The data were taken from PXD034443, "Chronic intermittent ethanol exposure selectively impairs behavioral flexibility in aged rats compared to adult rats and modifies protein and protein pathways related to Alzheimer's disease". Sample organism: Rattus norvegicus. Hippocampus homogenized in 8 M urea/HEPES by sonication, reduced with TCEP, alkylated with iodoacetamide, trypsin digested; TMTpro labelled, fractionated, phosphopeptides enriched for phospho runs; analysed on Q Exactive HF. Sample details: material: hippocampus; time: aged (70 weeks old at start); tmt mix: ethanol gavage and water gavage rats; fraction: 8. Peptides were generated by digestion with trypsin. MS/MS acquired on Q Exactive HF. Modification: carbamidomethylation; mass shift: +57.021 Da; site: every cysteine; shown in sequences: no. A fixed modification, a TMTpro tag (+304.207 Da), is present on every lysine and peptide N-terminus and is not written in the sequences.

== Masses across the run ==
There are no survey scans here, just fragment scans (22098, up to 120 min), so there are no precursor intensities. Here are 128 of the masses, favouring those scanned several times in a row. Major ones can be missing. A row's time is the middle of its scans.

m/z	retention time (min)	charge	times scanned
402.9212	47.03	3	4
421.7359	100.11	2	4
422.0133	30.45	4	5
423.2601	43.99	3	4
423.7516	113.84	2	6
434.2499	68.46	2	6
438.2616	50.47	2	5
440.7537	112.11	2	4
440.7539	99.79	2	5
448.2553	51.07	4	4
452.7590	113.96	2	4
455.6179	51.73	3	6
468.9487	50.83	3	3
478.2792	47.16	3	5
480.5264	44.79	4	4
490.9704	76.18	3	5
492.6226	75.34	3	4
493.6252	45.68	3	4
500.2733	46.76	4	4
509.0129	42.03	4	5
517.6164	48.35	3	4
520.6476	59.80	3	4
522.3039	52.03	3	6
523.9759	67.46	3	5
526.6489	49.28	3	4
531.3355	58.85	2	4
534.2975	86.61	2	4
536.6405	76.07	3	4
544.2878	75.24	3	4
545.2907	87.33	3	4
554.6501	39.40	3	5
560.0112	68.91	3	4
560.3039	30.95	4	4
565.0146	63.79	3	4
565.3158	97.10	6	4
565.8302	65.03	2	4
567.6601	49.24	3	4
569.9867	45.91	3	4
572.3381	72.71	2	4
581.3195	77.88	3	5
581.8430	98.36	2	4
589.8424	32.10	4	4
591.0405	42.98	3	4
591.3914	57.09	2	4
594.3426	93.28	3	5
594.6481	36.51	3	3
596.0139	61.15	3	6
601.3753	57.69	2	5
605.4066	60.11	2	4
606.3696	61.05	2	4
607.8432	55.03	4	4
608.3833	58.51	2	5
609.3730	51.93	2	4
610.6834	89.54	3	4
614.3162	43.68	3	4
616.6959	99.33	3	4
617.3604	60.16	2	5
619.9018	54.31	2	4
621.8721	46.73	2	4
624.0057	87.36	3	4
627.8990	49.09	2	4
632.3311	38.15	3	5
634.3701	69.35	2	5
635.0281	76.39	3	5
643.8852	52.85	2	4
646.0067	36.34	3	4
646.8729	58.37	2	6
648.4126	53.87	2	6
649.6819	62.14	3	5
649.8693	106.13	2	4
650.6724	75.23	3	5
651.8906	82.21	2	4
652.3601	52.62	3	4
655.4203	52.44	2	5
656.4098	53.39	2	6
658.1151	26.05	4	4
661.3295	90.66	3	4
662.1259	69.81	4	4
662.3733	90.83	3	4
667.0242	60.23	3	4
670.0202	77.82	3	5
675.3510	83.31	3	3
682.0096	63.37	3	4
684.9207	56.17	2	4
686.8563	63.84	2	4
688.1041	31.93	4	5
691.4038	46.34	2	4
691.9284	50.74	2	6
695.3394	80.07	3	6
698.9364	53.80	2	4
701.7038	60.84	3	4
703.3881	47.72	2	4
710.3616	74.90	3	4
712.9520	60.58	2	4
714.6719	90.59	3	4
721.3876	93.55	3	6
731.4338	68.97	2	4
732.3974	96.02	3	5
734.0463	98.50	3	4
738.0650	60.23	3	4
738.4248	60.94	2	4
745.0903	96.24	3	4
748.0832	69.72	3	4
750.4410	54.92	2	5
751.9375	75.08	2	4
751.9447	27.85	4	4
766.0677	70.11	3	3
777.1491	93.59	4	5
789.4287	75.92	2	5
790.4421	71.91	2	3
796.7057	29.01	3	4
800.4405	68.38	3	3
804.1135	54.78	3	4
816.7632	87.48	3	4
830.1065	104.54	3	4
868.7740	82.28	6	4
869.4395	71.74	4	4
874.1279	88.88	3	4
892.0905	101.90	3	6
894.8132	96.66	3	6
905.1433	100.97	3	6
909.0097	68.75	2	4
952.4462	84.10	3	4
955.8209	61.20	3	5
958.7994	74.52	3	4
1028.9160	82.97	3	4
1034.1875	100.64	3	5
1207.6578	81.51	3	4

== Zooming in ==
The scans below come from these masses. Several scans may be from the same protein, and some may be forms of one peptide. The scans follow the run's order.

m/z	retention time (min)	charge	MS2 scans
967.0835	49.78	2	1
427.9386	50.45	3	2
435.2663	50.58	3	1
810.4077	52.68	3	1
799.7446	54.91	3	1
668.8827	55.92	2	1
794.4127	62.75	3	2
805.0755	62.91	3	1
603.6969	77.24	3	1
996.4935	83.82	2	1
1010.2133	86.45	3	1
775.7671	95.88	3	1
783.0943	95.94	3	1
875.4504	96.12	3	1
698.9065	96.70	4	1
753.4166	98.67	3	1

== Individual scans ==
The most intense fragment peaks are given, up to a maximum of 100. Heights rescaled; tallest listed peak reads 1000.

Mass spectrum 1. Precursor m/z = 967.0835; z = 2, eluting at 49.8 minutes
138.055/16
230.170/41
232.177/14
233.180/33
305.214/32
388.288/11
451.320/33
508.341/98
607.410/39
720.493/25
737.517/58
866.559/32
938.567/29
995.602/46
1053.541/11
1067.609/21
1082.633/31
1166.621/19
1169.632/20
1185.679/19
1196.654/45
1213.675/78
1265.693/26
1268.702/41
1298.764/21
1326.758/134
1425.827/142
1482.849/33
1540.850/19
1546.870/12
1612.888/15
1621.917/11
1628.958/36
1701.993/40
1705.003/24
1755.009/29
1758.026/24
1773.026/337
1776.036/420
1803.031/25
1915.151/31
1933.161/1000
Marked peaks: [(451.320, "y1"), (508.341, "y2"), (607.410, "y3"), (720.493, "y4"), (938.567, "y6"), (1067.609, "y7"), (1196.654, "y8"), (737.517, "b1"), (866.559, "b2"), (995.602, "b3"), (1082.633, "b4"), (1213.675, "b5"), (1326.758, "b6"), (1425.827, "b7"), (1482.849, "b8"), (1185.679, "a5"), (1298.764, "a6"), (1933.161, "precursor"), (305.214, "tag ion")]
Interpretation: KEESMLVGK 99%
Source protein: G protein-regulated inducer of neurite outgrowth 1 (Gprin1, A0A8I6AJM0)

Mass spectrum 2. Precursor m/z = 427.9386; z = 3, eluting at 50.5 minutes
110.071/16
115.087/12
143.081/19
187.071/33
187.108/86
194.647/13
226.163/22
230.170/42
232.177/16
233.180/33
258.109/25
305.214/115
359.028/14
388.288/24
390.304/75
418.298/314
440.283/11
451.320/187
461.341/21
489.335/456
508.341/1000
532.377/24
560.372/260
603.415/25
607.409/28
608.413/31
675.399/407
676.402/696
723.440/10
Marked peaks: [(451.320, "y1"), (226.163, "y1++"), (508.341, "y2"), (607.409, "y3"), (418.298, "b1"), (489.335, "b2"), (560.372, "b3"), (675.399, "b4"), (390.304, "a1"), (461.341, "a2"), (532.377, "a3"), (115.087, "int. AA-CO"), (143.081, "int. AA"), (187.071, "int. AD"), (258.109, "int. AAD"), (305.214, "tag ion")]
Interpretation: LAADVGK 99%
Source protein: ADP/ATP translocase 1 (Slc25a4, Q05962) (or a close relative)

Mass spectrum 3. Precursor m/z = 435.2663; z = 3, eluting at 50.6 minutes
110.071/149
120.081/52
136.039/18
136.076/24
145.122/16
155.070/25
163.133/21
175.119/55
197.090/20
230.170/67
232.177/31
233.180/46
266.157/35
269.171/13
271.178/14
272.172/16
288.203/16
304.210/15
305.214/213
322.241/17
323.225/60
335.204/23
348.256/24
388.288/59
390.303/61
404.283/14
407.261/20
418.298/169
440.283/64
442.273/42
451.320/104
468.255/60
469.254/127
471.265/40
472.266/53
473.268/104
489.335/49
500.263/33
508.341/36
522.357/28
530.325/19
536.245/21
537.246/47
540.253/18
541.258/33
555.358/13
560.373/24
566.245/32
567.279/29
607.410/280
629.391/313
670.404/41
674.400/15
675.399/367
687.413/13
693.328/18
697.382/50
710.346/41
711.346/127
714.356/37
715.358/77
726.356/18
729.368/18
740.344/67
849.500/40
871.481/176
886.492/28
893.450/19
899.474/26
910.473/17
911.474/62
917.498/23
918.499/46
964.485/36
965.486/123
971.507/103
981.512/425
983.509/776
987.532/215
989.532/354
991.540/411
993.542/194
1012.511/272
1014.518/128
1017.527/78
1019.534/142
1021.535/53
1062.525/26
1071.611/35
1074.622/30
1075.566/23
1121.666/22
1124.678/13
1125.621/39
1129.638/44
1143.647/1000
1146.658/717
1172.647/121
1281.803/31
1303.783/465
Marked peaks: [(451.320, "y1"), (508.341, "y2"), (607.410, "y3"), (304.210, "y3++"), (886.492, "y6"), (418.298, "b1"), (489.335, "b2"), (560.373, "b3"), (697.382, "b4"), (390.303, "a1"), (1303.783, "precursor"), (305.214, "tag ion")]
Interpretation: LAADVGK + a sodium ion in place of a proton (+21.982 Da) (site open) 40%; else anything else 60%
Source protein: ADP/ATP translocase 1 (Slc25a4, Q05962) (or a close relative), if the peptide is right

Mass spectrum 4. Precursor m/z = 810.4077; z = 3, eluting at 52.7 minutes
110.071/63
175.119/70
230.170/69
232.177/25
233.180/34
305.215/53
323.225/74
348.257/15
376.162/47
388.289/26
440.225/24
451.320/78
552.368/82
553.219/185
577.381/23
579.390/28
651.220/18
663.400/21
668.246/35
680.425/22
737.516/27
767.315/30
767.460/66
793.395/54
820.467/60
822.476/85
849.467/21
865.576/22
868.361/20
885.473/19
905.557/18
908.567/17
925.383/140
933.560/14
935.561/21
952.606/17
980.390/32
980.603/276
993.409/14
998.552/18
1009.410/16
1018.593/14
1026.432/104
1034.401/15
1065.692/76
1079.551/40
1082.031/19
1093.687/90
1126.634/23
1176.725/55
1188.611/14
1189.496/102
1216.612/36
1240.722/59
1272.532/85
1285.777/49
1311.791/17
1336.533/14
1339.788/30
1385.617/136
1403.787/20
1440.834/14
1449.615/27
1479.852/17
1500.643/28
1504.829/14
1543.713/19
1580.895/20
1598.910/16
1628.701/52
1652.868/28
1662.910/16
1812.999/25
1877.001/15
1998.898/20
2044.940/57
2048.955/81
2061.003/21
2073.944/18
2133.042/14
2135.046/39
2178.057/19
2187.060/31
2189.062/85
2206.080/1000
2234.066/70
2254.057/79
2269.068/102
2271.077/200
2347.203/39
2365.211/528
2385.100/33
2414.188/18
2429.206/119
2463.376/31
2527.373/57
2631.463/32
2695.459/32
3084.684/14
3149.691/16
Marked peaks: [(175.119, "y1"), (553.219, "y3"), (668.246, "y4"), (767.315, "y5"), (868.361, "y6"), (925.383, "y7"), (1026.432, "y8"), (1189.496, "y9"), (1336.533, "y10"), (1449.615, "y11"), (737.516, "b1"), (865.576, "b3"), (980.603, "b4"), (1093.687, "b5"), (1240.722, "b6"), (1403.787, "b7"), (1504.829, "b8"), (1662.910, "b10"), (1877.001, "b12"), (376.162, "y2-NH3"), (651.220, "y4-NH3"), (1009.410, "y8-NH3"), (1272.532, "y10-CH4SO"), (1385.617, "y11-CH4SO"), (1500.643, "y12-CH4SO"), (1628.701, "y14-CH4SO"), (1176.725, "b6-CH4SO"), (1339.788, "b7-CH4SO"), (1440.834, "b8-CH4SO"), (1598.910, "b10-CH4SO"), (1812.999, "b12-CH4SO"), (952.606, "a4"), (1065.692, "a5"), (2429.206, "precursor"), (305.215, "tag ion")]
Interpretation: KGADIM[Oxidation]YTGTVDCW[Dioxidation]R 90%
Source protein: ADP/ATP translocase 1 (Slc25a4, Q05962)

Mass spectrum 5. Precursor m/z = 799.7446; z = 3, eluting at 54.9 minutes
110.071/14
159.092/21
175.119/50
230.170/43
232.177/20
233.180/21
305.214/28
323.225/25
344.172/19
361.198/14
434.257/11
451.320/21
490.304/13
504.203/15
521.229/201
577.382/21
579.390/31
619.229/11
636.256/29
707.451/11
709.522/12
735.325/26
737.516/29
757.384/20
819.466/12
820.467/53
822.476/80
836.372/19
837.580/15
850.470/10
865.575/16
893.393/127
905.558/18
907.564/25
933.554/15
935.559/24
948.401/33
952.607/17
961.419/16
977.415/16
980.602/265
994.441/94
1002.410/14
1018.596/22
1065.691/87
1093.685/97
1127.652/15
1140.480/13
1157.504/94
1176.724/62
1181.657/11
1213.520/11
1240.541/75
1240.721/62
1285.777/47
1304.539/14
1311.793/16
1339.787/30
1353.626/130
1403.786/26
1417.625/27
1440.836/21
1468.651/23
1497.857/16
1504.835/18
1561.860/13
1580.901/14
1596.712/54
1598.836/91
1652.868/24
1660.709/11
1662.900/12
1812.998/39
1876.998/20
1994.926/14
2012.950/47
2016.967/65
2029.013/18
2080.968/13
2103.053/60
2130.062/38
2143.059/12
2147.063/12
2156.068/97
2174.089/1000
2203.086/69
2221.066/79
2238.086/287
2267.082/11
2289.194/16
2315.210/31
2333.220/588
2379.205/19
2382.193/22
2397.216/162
Against scan 4, this peptide measures about 31.99 Da lighter. Recurring here: scan 4's b4, b5, b6, b7, b8, b10, b12 and y1. Shifted by that mass: scan 4's y3 to 521.229, y4 to 636.256, y5 to 735.325, y6 to 836.372, y7 to 893.393.
Marked peaks: [(175.119, "y1"), (361.198, "y2"), (521.229, "y3"), (636.256, "y4"), (735.325, "y5"), (836.372, "y6"), (893.393, "y7"), (994.441, "y8"), (1157.504, "y9"), (1304.539, "y10"), (1417.625, "y11"), (1660.709, "y14"), (737.516, "b1"), (865.575, "b3"), (980.602, "b4"), (1093.685, "b5"), (1240.721, "b6"), (1403.786, "b7"), (1504.835, "b8"), (1561.860, "b9"), (1662.900, "b10"), (1876.998, "b12"), (344.172, "y2-NH3"), (504.203, "y3-NH3"), (619.229, "y4-NH3"), (977.415, "y8-NH3"), (1140.480, "y9-NH3"), (1240.541, "y10-CH4SO"), (1353.626, "y11-CH4SO"), (1468.651, "y12-CH4SO"), (1596.712, "y14-CH4SO"), (1176.724, "b6-CH4SO"), (1339.787, "b7-CH4SO"), (1440.836, "b8-CH4SO"), (1497.857, "b9-CH4SO"), (1812.998, "b12-CH4SO"), (709.522, "a1"), (837.580, "a3"), (952.607, "a4"), (1065.691, "a5"), (2397.216, "precursor"), (159.092, "W immonium"), (305.214, "tag ion")]
Interpretation: KGADIM[Oxidation]YTGTVDCWR 99%
Source protein: ADP/ATP translocase 1 (Slc25a4, Q05962)

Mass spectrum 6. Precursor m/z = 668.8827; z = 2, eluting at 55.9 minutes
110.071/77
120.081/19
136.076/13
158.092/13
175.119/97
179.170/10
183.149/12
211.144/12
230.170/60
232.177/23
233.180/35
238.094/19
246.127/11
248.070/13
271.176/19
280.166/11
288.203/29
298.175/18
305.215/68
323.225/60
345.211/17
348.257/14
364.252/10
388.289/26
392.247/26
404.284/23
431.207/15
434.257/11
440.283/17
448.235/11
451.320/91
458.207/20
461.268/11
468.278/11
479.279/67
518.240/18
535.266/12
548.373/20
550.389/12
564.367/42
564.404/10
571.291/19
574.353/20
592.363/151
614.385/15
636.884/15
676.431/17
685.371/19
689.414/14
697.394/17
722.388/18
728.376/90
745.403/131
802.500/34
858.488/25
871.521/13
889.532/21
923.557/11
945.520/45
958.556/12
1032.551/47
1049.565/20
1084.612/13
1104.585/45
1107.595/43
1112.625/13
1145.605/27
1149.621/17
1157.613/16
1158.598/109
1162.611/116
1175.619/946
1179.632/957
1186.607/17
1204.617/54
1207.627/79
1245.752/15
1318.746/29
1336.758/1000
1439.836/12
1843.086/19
Marked peaks: [(175.119, "y1"), (288.203, "y2"), (448.235, "y3"), (535.266, "y4"), (745.403, "y6"), (858.488, "y7"), (945.520, "y8"), (392.247, "b1"), (479.279, "b2"), (592.363, "b3"), (689.414, "b4"), (802.500, "b5"), (889.532, "b6"), (1049.565, "b7"), (158.092, "y1-NH3"), (271.176, "y2-NH3"), (431.207, "y3-NH3"), (518.240, "y4-NH3"), (728.376, "y6-NH3"), (461.268, "b2-H2O"), (574.353, "b3-H2O"), (871.521, "b6-H2O"), (364.252, "a1"), (564.367, "a3"), (1336.758, "precursor"), (305.215, "tag ion")]
Interpretation: SSIPLSCIR 99%
Source protein: RAS protein activator like 1 (Rasal1, D3ZHY9)

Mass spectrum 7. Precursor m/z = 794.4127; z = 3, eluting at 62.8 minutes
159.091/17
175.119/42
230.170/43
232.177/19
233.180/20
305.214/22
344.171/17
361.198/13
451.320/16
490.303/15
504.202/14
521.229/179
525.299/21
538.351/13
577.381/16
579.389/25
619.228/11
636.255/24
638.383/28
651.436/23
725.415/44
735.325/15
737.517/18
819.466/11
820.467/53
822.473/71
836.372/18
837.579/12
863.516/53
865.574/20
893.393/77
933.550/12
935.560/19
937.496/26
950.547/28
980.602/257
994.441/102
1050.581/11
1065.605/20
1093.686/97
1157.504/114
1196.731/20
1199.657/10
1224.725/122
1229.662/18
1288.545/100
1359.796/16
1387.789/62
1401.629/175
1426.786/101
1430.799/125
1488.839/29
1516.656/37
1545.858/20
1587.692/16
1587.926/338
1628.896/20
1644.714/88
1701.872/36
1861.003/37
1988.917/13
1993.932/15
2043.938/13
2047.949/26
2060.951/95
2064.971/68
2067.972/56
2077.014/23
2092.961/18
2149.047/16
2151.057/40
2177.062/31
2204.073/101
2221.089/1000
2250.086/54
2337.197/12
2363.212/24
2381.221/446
Against scan 5, the neutral mass is about 16.00 Da lighter. Shared peaks include scan 5's y2, y3, y4, y5, y6, y7, y8 and y9. Shifted by that mass: that scan's b6 to 1224.725, b7 to 1387.789, b8 to 1488.839, b9 to 1545.858, b12 to 1861.003.
Marked peaks: [(175.119, "y1"), (361.198, "y2"), (521.229, "y3"), (636.255, "y4"), (735.325, "y5"), (836.372, "y6"), (893.393, "y7"), (994.441, "y8"), (1157.504, "y9"), (1288.545, "y10"), (1401.629, "y11"), (1516.656, "y12"), (1587.692, "y13"), (1644.714, "y14"), (737.517, "b1"), (865.574, "b3"), (980.602, "b4"), (1093.686, "b5"), (1224.725, "b6"), (1387.789, "b7"), (1488.839, "b8"), (1545.858, "b9"), (1861.003, "b12"), (344.171, "y2-NH3"), (504.202, "y3-NH3"), (619.228, "y4-NH3"), (1628.896, "b10-H2O"), (837.579, "a3"), (1196.731, "a6"), (1359.796, "a7"), (2381.221, "precursor"), (159.091, "W immonium"), (305.214, "tag ion")]
Interpretation: KGADIMYTGTVDCWR 99%
Source protein: ADP/ATP translocase 1 (Slc25a4, Q05962)

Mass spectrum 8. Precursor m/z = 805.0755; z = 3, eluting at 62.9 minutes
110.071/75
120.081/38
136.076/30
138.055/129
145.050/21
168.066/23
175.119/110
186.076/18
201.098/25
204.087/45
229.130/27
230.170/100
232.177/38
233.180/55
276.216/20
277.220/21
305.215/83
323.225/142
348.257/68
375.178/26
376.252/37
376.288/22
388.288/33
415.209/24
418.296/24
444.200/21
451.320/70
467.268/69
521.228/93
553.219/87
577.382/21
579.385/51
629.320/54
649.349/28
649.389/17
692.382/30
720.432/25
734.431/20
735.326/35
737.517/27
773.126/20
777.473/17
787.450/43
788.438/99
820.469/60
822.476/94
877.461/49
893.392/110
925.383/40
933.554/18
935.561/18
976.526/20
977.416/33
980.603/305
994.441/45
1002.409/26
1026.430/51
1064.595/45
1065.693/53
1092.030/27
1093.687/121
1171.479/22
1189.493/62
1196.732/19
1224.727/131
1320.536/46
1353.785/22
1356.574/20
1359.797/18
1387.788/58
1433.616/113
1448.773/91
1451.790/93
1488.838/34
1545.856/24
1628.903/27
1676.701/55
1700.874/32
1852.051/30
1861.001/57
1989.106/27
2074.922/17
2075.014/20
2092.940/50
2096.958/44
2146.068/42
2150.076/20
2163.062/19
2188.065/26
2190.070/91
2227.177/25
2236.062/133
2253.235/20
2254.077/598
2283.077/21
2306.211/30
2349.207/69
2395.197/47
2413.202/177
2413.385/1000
Compared with scan 4, the neutral mass is about 16.00 Da lighter. Shared peaks include that scan's b1, b4, b5, y1, y3, y7, y8 and y9. Shifted by that mass: scan 4's b6 to 1224.727, b7 to 1387.788, b8 to 1488.838, b12 to 1861.001, y10 to 1320.536.
Marked peaks: [(175.119, "y1"), (553.219, "y3"), (925.383, "y7"), (1026.430, "y8"), (1189.493, "y9"), (1320.536, "y10"), (1433.616, "y11"), (1676.701, "y14"), (737.517, "b1"), (980.603, "b4"), (1093.687, "b5"), (1224.727, "b6"), (1387.788, "b7"), (1488.838, "b8"), (1545.856, "b9"), (1861.001, "b12"), (375.178, "y2-H2O"), (1171.479, "y9-H2O"), (1628.903, "b10-H2O"), (1065.693, "a5"), (1196.732, "a6"), (1359.797, "a7"), (2413.202, "precursor"), (136.076, "Y immonium"), (305.215, "tag ion")]
Interpretation: KGADIMYTGTVDCW[Dioxidation]R 85%; else anything else 15%
Source protein: ADP/ATP translocase 1 (Slc25a4, Q05962)

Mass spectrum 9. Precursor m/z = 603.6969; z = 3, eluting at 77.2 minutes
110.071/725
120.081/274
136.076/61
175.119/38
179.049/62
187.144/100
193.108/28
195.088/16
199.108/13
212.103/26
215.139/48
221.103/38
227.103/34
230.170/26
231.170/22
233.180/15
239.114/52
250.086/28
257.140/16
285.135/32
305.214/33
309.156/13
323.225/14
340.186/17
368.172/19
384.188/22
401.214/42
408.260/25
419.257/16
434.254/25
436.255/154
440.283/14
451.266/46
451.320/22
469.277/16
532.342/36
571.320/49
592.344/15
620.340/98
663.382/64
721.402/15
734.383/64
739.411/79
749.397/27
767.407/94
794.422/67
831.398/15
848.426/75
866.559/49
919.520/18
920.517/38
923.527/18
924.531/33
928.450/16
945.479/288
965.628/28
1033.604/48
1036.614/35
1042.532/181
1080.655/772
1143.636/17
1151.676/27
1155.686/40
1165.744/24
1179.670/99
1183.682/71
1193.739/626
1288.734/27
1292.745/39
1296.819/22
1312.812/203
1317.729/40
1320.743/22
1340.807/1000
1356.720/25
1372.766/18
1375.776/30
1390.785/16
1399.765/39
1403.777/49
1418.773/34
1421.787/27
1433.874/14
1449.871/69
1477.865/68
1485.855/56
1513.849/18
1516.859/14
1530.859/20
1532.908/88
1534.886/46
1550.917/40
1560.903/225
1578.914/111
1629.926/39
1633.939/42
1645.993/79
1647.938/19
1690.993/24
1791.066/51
Marked peaks: [(231.170, "y2"), (469.277, "y4"), (434.254, "b1"), (866.559, "b2"), (965.628, "b3"), (1080.655, "b4"), (1193.739, "b5"), (1340.807, "b6"), (1477.865, "b7"), (1578.914, "b8"), (451.266, "y4-H2O"), (1560.903, "b8-H2O"), (1165.744, "a5"), (1312.812, "a6"), (1449.871, "a7"), (1550.917, "a8"), (187.144, "int. TL-CO"), (215.139, "int. TL"), (221.103, "int. HT-H2O"), (239.114, "int. HT"), (257.140, "int. FH-CO"), (285.135, "int. FH"), (110.071, "H immonium"), (120.081, "F immonium"), (305.214, "tag ion")]
Interpretation: EKVDIFHTLV 99%
Source protein: Intraflagellar transport protein 27 homolog (Ift27, A0A9K3Y729)
Likely interfering peptide: MPSFPPNYGLPER (3+), giving y1 175.119, y3 401.214, y5 571.320, b3 620.340, y6 734.383, b4 767.407, y7 848.426, y8 945.479, y9 1042.532

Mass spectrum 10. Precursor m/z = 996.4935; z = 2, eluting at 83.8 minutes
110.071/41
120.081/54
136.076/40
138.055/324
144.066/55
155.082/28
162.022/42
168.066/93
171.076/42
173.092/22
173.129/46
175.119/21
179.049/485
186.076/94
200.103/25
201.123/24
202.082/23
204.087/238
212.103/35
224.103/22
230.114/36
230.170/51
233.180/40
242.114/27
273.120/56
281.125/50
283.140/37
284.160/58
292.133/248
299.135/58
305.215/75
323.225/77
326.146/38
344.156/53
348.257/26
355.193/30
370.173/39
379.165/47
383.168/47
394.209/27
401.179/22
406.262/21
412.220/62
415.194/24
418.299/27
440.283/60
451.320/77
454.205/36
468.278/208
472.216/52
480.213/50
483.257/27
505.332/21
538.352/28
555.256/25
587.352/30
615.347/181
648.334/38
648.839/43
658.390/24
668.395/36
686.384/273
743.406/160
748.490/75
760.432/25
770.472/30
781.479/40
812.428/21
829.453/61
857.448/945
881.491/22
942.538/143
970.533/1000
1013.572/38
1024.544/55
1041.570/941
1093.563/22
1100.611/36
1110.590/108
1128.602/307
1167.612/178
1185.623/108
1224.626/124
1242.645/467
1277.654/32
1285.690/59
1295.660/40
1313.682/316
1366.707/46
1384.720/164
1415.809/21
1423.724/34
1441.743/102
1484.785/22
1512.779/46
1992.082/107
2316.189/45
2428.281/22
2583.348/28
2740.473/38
Marked peaks: [(179.049, "y1"), (292.133, "y2"), (379.165, "y3"), (480.213, "y4"), (468.278, "b1"), (615.347, "b2"), (686.384, "b3"), (743.406, "b4"), (857.448, "b5"), (970.533, "b6"), (1041.570, "b7"), (1128.602, "b8"), (1185.623, "b9"), (1242.645, "b10"), (1313.682, "b11"), (1384.720, "b12"), (1441.743, "b13"), (1512.779, "b14"), (1024.544, "b7-NH3"), (1110.590, "b8-H2O"), (1167.612, "b9-H2O"), (1224.626, "b10-H2O"), (1295.660, "b11-H2O"), (1366.707, "b12-H2O"), (1423.724, "b13-H2O"), (440.283, "a1"), (587.352, "a2"), (658.390, "a3"), (829.453, "a5"), (942.538, "a6"), (1013.572, "a7"), (1100.611, "a8"), (1285.690, "a11"), (1484.785, "a14"), (155.082, "int. AT-H2O"), (173.092, "int. AT"), (173.129, "int. SL-CO"), (200.103, "int. GAA"), (201.123, "int. SL"), (202.082, "int. SGG"), (212.103, "int. GAT-H2O"), (230.114, "int. GAT"), (273.120, "int. ASGG"), (120.081, "F immonium"), (136.076, "Y immonium"), (305.215, "tag ion")]
Interpretation: YFAGNLASGGAAGATSLC 99%
Source protein: ADP/ATP translocase 1 (Slc25a4, Q05962) (or a close relative)

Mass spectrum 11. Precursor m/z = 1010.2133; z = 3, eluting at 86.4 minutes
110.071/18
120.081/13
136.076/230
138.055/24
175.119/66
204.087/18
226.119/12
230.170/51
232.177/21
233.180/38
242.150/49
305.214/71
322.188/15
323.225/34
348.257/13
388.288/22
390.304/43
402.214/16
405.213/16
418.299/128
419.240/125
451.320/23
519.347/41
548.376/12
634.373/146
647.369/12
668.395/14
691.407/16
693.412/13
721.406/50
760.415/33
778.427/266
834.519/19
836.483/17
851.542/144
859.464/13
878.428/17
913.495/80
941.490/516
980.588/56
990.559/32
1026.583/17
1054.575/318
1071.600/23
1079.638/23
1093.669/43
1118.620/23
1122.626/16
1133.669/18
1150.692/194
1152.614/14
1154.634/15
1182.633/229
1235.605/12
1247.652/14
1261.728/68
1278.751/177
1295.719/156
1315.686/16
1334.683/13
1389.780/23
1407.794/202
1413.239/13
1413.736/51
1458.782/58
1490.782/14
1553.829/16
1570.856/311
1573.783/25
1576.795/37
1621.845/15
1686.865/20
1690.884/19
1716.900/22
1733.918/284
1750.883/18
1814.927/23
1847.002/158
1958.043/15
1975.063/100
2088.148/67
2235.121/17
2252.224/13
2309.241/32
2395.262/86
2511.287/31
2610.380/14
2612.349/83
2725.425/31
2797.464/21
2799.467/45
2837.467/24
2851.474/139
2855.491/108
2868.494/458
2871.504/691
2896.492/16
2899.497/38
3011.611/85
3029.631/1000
Marked peaks: [(175.119, "y1"), (322.188, "y2"), (419.240, "y3"), (851.542, "y4"), (980.588, "y5"), (1093.669, "y6"), (1150.692, "y7"), (1278.751, "y8"), (1407.794, "y9"), (1570.856, "y10"), (1733.918, "y11"), (1847.002, "y12"), (1975.063, "y13"), (2088.148, "y14"), (2395.262, "y17"), (418.299, "b1"), (519.347, "b2"), (634.373, "b3"), (721.406, "b4"), (778.427, "b5"), (941.490, "b6"), (1054.575, "b7"), (1182.633, "b8"), (1295.719, "b9"), (1458.782, "b10"), (1621.845, "b11"), (1750.883, "b12"), (2610.380, "b17"), (402.214, "y3-NH3"), (834.519, "y4-NH3"), (1133.669, "y7-NH3"), (1261.728, "y8-NH3"), (1389.780, "y9-H2O"), (1553.829, "y10-NH3"), (1716.900, "y11-NH3"), (1958.043, "y13-NH3"), (760.415, "b5-H2O"), (2837.467, "b19-NH3"), (390.304, "a1"), (693.412, "a4"), (913.495, "a6"), (1026.583, "a7"), (1154.634, "a8"), (242.150, "int. LQ"), (405.213, "int. YLQ"), (120.081, "F immonium"), (136.076, "Y immonium"), (305.214, "tag ion")]
Interpretation: LTDSGYLQLYYEQGLEKPFR 99%
Source protein: Stonin-2 (Ston2, D4AB66)

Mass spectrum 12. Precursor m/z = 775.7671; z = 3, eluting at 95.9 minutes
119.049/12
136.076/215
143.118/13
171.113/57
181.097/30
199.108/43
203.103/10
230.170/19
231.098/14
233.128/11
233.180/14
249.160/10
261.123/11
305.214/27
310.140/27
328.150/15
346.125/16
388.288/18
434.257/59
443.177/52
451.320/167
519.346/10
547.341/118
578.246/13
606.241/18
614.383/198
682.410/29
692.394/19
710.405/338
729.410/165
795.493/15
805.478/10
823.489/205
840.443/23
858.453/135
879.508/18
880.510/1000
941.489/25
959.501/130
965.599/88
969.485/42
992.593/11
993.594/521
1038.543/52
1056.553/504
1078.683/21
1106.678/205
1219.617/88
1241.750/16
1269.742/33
Marked peaks: [(451.320, "y1"), (614.383, "y2"), (729.410, "y3"), (858.453, "y4"), (959.501, "y5"), (1056.553, "y6"), (1219.617, "y7"), (434.257, "b1"), (547.341, "b2"), (710.405, "b3"), (823.489, "b4"), (880.510, "b5"), (993.594, "b6"), (1106.678, "b7"), (1269.742, "b8"), (840.443, "y4-H2O"), (941.489, "y5-H2O"), (1038.543, "y6-H2O"), (692.394, "b3-H2O"), (805.478, "b4-H2O"), (519.346, "a2"), (682.410, "a3"), (795.493, "a4"), (965.599, "a6"), (1078.683, "a7"), (1241.750, "a8"), (143.118, "int. LG-CO"), (171.113, "int. LG"), (181.097, "int. PT-H2O"), (199.108, "int. PT"), (203.103, "int. TE-CO"), (231.098, "int. TE"), (233.128, "int. YP-CO"), (261.123, "int. YP"), (310.140, "int. PTE-H2O"), (328.150, "int. PTE"), (346.125, "int. TED"), (443.177, "int. PTED"), (606.241, "int. PTEDY"), (136.076, "Y immonium"), (305.214, "tag ion")]
Interpretation: ELYLGLLYPTEDYK 99%
Source protein: Trafficking protein particle complex subunit 2-like protein (Trappc2l, B2RYU6)

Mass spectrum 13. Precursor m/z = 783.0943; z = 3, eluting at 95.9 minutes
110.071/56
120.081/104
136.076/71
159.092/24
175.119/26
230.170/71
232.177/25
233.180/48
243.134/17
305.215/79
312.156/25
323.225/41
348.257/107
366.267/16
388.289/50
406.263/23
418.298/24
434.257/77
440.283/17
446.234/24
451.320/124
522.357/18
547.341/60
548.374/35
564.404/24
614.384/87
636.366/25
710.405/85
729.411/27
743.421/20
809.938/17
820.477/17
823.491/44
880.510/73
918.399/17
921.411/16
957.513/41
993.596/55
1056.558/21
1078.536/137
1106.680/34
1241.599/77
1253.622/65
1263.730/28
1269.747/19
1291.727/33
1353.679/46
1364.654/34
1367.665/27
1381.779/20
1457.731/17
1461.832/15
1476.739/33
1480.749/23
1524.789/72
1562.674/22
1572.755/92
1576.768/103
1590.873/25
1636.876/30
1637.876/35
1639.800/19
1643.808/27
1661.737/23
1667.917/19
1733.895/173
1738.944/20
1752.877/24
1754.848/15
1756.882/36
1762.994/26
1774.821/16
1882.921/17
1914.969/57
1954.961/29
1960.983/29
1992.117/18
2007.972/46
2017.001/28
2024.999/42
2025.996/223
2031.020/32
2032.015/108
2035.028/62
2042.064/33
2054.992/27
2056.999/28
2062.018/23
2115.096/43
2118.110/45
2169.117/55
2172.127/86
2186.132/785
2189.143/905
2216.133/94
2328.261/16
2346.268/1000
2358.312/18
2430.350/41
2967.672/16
Relative to scan 12, this peptide measures about 21.98 Da heavier. Shared peaks include that scan's b4, b5, b6, b7, b8, y1, y2 and y3. Shifted by that mass: that scan's y6 to 1078.536, y7 to 1241.599.
Marked peaks: [(451.320, "y1"), (614.384, "y2"), (729.411, "y3"), (1078.536, "y6"), (1241.599, "y7"), (1524.789, "y10"), (1637.876, "y11"), (957.513, "y13++"), (434.257, "b1"), (547.341, "b2"), (710.405, "b3"), (823.491, "b4"), (880.510, "b5"), (993.596, "b6"), (1106.680, "b7"), (1269.747, "b8"), (1733.895, "b12"), (406.263, "a1"), (136.076, "Y immonium"), (305.215, "tag ion")]
Interpretation: ELYLGLLYPTEDYK and a sodium ion in place of a proton (+21.982 Da), position not fixed by the fragments 90%
Source protein: Trafficking protein particle complex subunit 2-like protein (Trappc2l, B2RYU6)

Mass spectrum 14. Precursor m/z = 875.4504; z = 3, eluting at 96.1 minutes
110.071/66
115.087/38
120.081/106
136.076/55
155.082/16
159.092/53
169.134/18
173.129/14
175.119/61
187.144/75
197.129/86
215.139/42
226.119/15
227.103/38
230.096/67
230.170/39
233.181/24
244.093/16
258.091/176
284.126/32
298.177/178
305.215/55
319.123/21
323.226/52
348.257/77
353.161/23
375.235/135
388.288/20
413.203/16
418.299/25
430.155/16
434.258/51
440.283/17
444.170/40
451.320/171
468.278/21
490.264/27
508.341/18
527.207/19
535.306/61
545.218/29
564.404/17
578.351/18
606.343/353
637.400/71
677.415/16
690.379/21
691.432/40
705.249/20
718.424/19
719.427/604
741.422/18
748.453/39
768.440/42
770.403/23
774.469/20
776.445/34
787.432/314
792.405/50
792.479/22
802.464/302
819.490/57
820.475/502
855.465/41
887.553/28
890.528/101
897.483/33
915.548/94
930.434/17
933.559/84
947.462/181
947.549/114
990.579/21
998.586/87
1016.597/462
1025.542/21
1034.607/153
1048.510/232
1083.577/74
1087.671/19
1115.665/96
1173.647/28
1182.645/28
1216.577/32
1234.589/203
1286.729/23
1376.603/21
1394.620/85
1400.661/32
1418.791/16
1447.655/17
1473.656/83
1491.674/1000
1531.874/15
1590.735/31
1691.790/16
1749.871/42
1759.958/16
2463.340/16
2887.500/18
Marked peaks: [(175.119, "y1"), (375.235, "y3"), (490.264, "y4"), (690.379, "y6"), (787.432, "y7"), (947.462, "y8"), (1048.510, "y9"), (1234.589, "y10"), (1394.620, "y11"), (1491.674, "y12"), (1590.735, "y13"), (1691.790, "y14"), (434.258, "b1"), (535.306, "b2"), (606.343, "b3"), (719.427, "b4"), (820.475, "b5"), (933.559, "b6"), (1034.607, "b7"), (770.403, "y7-NH3"), (930.434, "y8-NH3"), (1216.577, "y10-H2O"), (1376.603, "y11-H2O"), (1473.656, "y12-H2O"), (802.464, "b5-H2O"), (915.548, "b6-H2O"), (1016.597, "b7-H2O"), (1115.665, "b8-H2O"), (578.351, "a3"), (691.432, "a4"), (792.479, "a5"), (169.134, "int. VP-CO"), (187.144, "int. LT-CO"), (197.129, "int. VP"), (215.139, "int. LT"), (230.096, "int. PC-CO"), (258.091, "int. PC"), (298.177, "int. TVP"), (413.203, "int. PSLD"), (444.170, "int. PCW"), (545.218, "int. PCWT"), (705.249, "int. PCWTC"), (159.092, "W immonium"), (305.215, "tag ion")]
Interpretation: ETALTLTVPCWTCPSLDSLR 99%
Source protein: Stonin-2 (Ston2, D4AB66)

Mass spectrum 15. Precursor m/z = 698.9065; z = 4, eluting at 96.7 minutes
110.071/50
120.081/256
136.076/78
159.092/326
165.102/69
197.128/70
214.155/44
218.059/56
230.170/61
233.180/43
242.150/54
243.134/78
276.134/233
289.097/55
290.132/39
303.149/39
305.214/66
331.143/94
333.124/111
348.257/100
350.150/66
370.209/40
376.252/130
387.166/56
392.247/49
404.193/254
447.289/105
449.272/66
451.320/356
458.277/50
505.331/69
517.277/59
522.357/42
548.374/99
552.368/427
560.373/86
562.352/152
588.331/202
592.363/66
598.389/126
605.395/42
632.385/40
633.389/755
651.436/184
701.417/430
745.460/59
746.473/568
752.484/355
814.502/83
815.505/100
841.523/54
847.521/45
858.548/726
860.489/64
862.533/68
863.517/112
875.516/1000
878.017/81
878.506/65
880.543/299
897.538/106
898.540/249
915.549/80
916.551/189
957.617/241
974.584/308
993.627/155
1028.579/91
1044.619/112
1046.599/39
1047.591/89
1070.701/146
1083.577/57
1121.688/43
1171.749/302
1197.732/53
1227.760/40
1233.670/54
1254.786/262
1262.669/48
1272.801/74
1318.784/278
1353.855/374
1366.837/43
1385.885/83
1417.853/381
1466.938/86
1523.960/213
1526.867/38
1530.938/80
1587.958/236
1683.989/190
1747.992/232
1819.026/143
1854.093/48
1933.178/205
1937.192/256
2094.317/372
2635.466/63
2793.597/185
Marked peaks: [(451.320, "y1"), (548.374, "y2"), (858.548, "y5"), (957.617, "y6"), (1070.701, "y7"), (1171.749, "y8"), (1318.784, "y9"), (1417.853, "y10"), (1530.938, "y11"), (1587.958, "y12"), (1747.992, "y13"), (1819.026, "y14"), (392.247, "b1"), (505.331, "b2"), (562.352, "b3"), (633.389, "b4"), (746.473, "b5"), (875.516, "b6"), (974.584, "b7"), (1262.669, "b10"), (841.523, "y5-NH3"), (1254.786, "y9-CH4SO"), (1353.855, "y10-CH4SO"), (1466.938, "y11-CH4SO"), (1523.960, "y12-CH4SO"), (1683.989, "y13-CH4SO"), (1854.093, "y15-CH4SO"), (605.395, "a4"), (847.521, "a6"), (242.150, "int. IGA"), (289.097, "int. ACG"), (331.143, "int. VAC"), (305.214, "tag ion")]
Interpretation: SIGALEVACGIVM[Oxidation]TLVPGRPK 95%
Source protein: Novel acetylcholine receptor chaperone (Tmem35a, Q6JAM9)

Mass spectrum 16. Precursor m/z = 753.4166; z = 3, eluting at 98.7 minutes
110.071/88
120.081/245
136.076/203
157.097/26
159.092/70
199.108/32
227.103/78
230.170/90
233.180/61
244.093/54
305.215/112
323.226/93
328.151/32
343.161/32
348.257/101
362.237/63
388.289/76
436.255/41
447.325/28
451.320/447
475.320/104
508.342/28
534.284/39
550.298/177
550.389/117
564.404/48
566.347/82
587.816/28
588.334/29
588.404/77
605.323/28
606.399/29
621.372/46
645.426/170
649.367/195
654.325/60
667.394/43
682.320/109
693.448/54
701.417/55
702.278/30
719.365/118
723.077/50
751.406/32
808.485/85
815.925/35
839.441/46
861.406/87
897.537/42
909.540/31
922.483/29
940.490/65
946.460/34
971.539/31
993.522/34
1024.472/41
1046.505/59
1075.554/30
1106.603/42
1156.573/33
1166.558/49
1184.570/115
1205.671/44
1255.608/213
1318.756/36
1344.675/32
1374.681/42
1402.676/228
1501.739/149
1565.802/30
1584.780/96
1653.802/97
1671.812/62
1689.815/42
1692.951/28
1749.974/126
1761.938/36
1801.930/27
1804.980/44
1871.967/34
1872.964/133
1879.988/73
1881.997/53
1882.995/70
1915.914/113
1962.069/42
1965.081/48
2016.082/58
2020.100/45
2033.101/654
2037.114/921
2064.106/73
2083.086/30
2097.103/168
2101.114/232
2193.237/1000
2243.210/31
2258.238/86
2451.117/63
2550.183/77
Marked peaks: [(451.320, "y1"), (564.404, "y2"), (693.448, "y3"), (993.522, "y5"), (1106.603, "y6"), (1205.671, "y7"), (1318.756, "y8"), (1692.951, "y12"), (1749.974, "y13"), (362.237, "b1"), (940.490, "b7"), (1565.802, "b12"), (1879.988, "y14-NH3"), (922.483, "b7-H2O"), (2258.238, "precursor"), (120.081, "F immonium"), (136.076, "Y immonium"), (305.215, "tag ion")]
Interpretation: GM[Oxidation]GGAFVLVLYDEIK + a sodium ion in place of a proton (+21.982 Da) (site open) 75%; else anything else 25%
Source protein: ADP/ATP translocase 1 (Slc25a4, Q05962) (or a close relative), if the peptide is right

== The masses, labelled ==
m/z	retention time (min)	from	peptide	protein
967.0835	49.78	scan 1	KEESMLVGK	Gprin1
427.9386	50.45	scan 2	LAADVGK	Slc25a4 (or a close relative)
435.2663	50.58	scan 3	LAADVGK + a sodium ion in place of a proton (+21.982 Da) (site open) (only a guess)	Slc25a4 (or a close relative), if the peptide is right
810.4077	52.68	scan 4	KGADIM[Oxidation]YTGTVDCW[Dioxidation]R	Slc25a4
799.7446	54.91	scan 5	KGADIM[Oxidation]YTGTVDCWR	Slc25a4
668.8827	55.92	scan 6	SSIPLSCIR	Rasal1
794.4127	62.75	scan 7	KGADIMYTGTVDCWR	Slc25a4
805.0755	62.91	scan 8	KGADIMYTGTVDCW[Dioxidation]R	Slc25a4
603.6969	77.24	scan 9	EKVDIFHTLV	Ift27
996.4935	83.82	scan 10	YFAGNLASGGAAGATSLC	Slc25a4 (or a close relative)
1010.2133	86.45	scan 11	LTDSGYLQLYYEQGLEKPFR	Ston2
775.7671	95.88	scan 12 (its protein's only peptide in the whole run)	ELYLGLLYPTEDYK	Trappc2l (rests on one peptide)
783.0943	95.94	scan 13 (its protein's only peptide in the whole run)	ELYLGLLYPTEDYK + a sodium ion in place of a proton (+21.982 Da) (site open)	Trappc2l (rests on one peptide)
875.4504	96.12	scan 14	ETALTLTVPCWTCPSLDSLR	Ston2
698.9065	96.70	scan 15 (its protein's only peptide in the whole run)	SIGALEVACGIVM[Oxidation]TLVPGRPK	Tmem35a (rests on one peptide)
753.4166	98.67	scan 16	GM[Oxidation]GGAFVLVLYDEIK with a sodium ion in place of a proton (+21.982 Da); the site is not settled (uncertain)	Slc25a4 (or a close relative), if the peptide is right

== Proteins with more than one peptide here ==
- Scans 2, 4, 5, 7, 8 and 10: 3 peptides of ADP/ATP translocase 1 (Slc25a4, Q05962). These scans cover residues 112-129, 141-147 and 245-259 of its 298 residues. 2 of the peptides could also come from a close relative. Scans 3 and 16 may belong here too.
- Scans 11 and 14: 2 peptides of Stonin-2 (Ston2, D4AB66). These scans cover residues 120-139 and 450-469 of its 895 residues.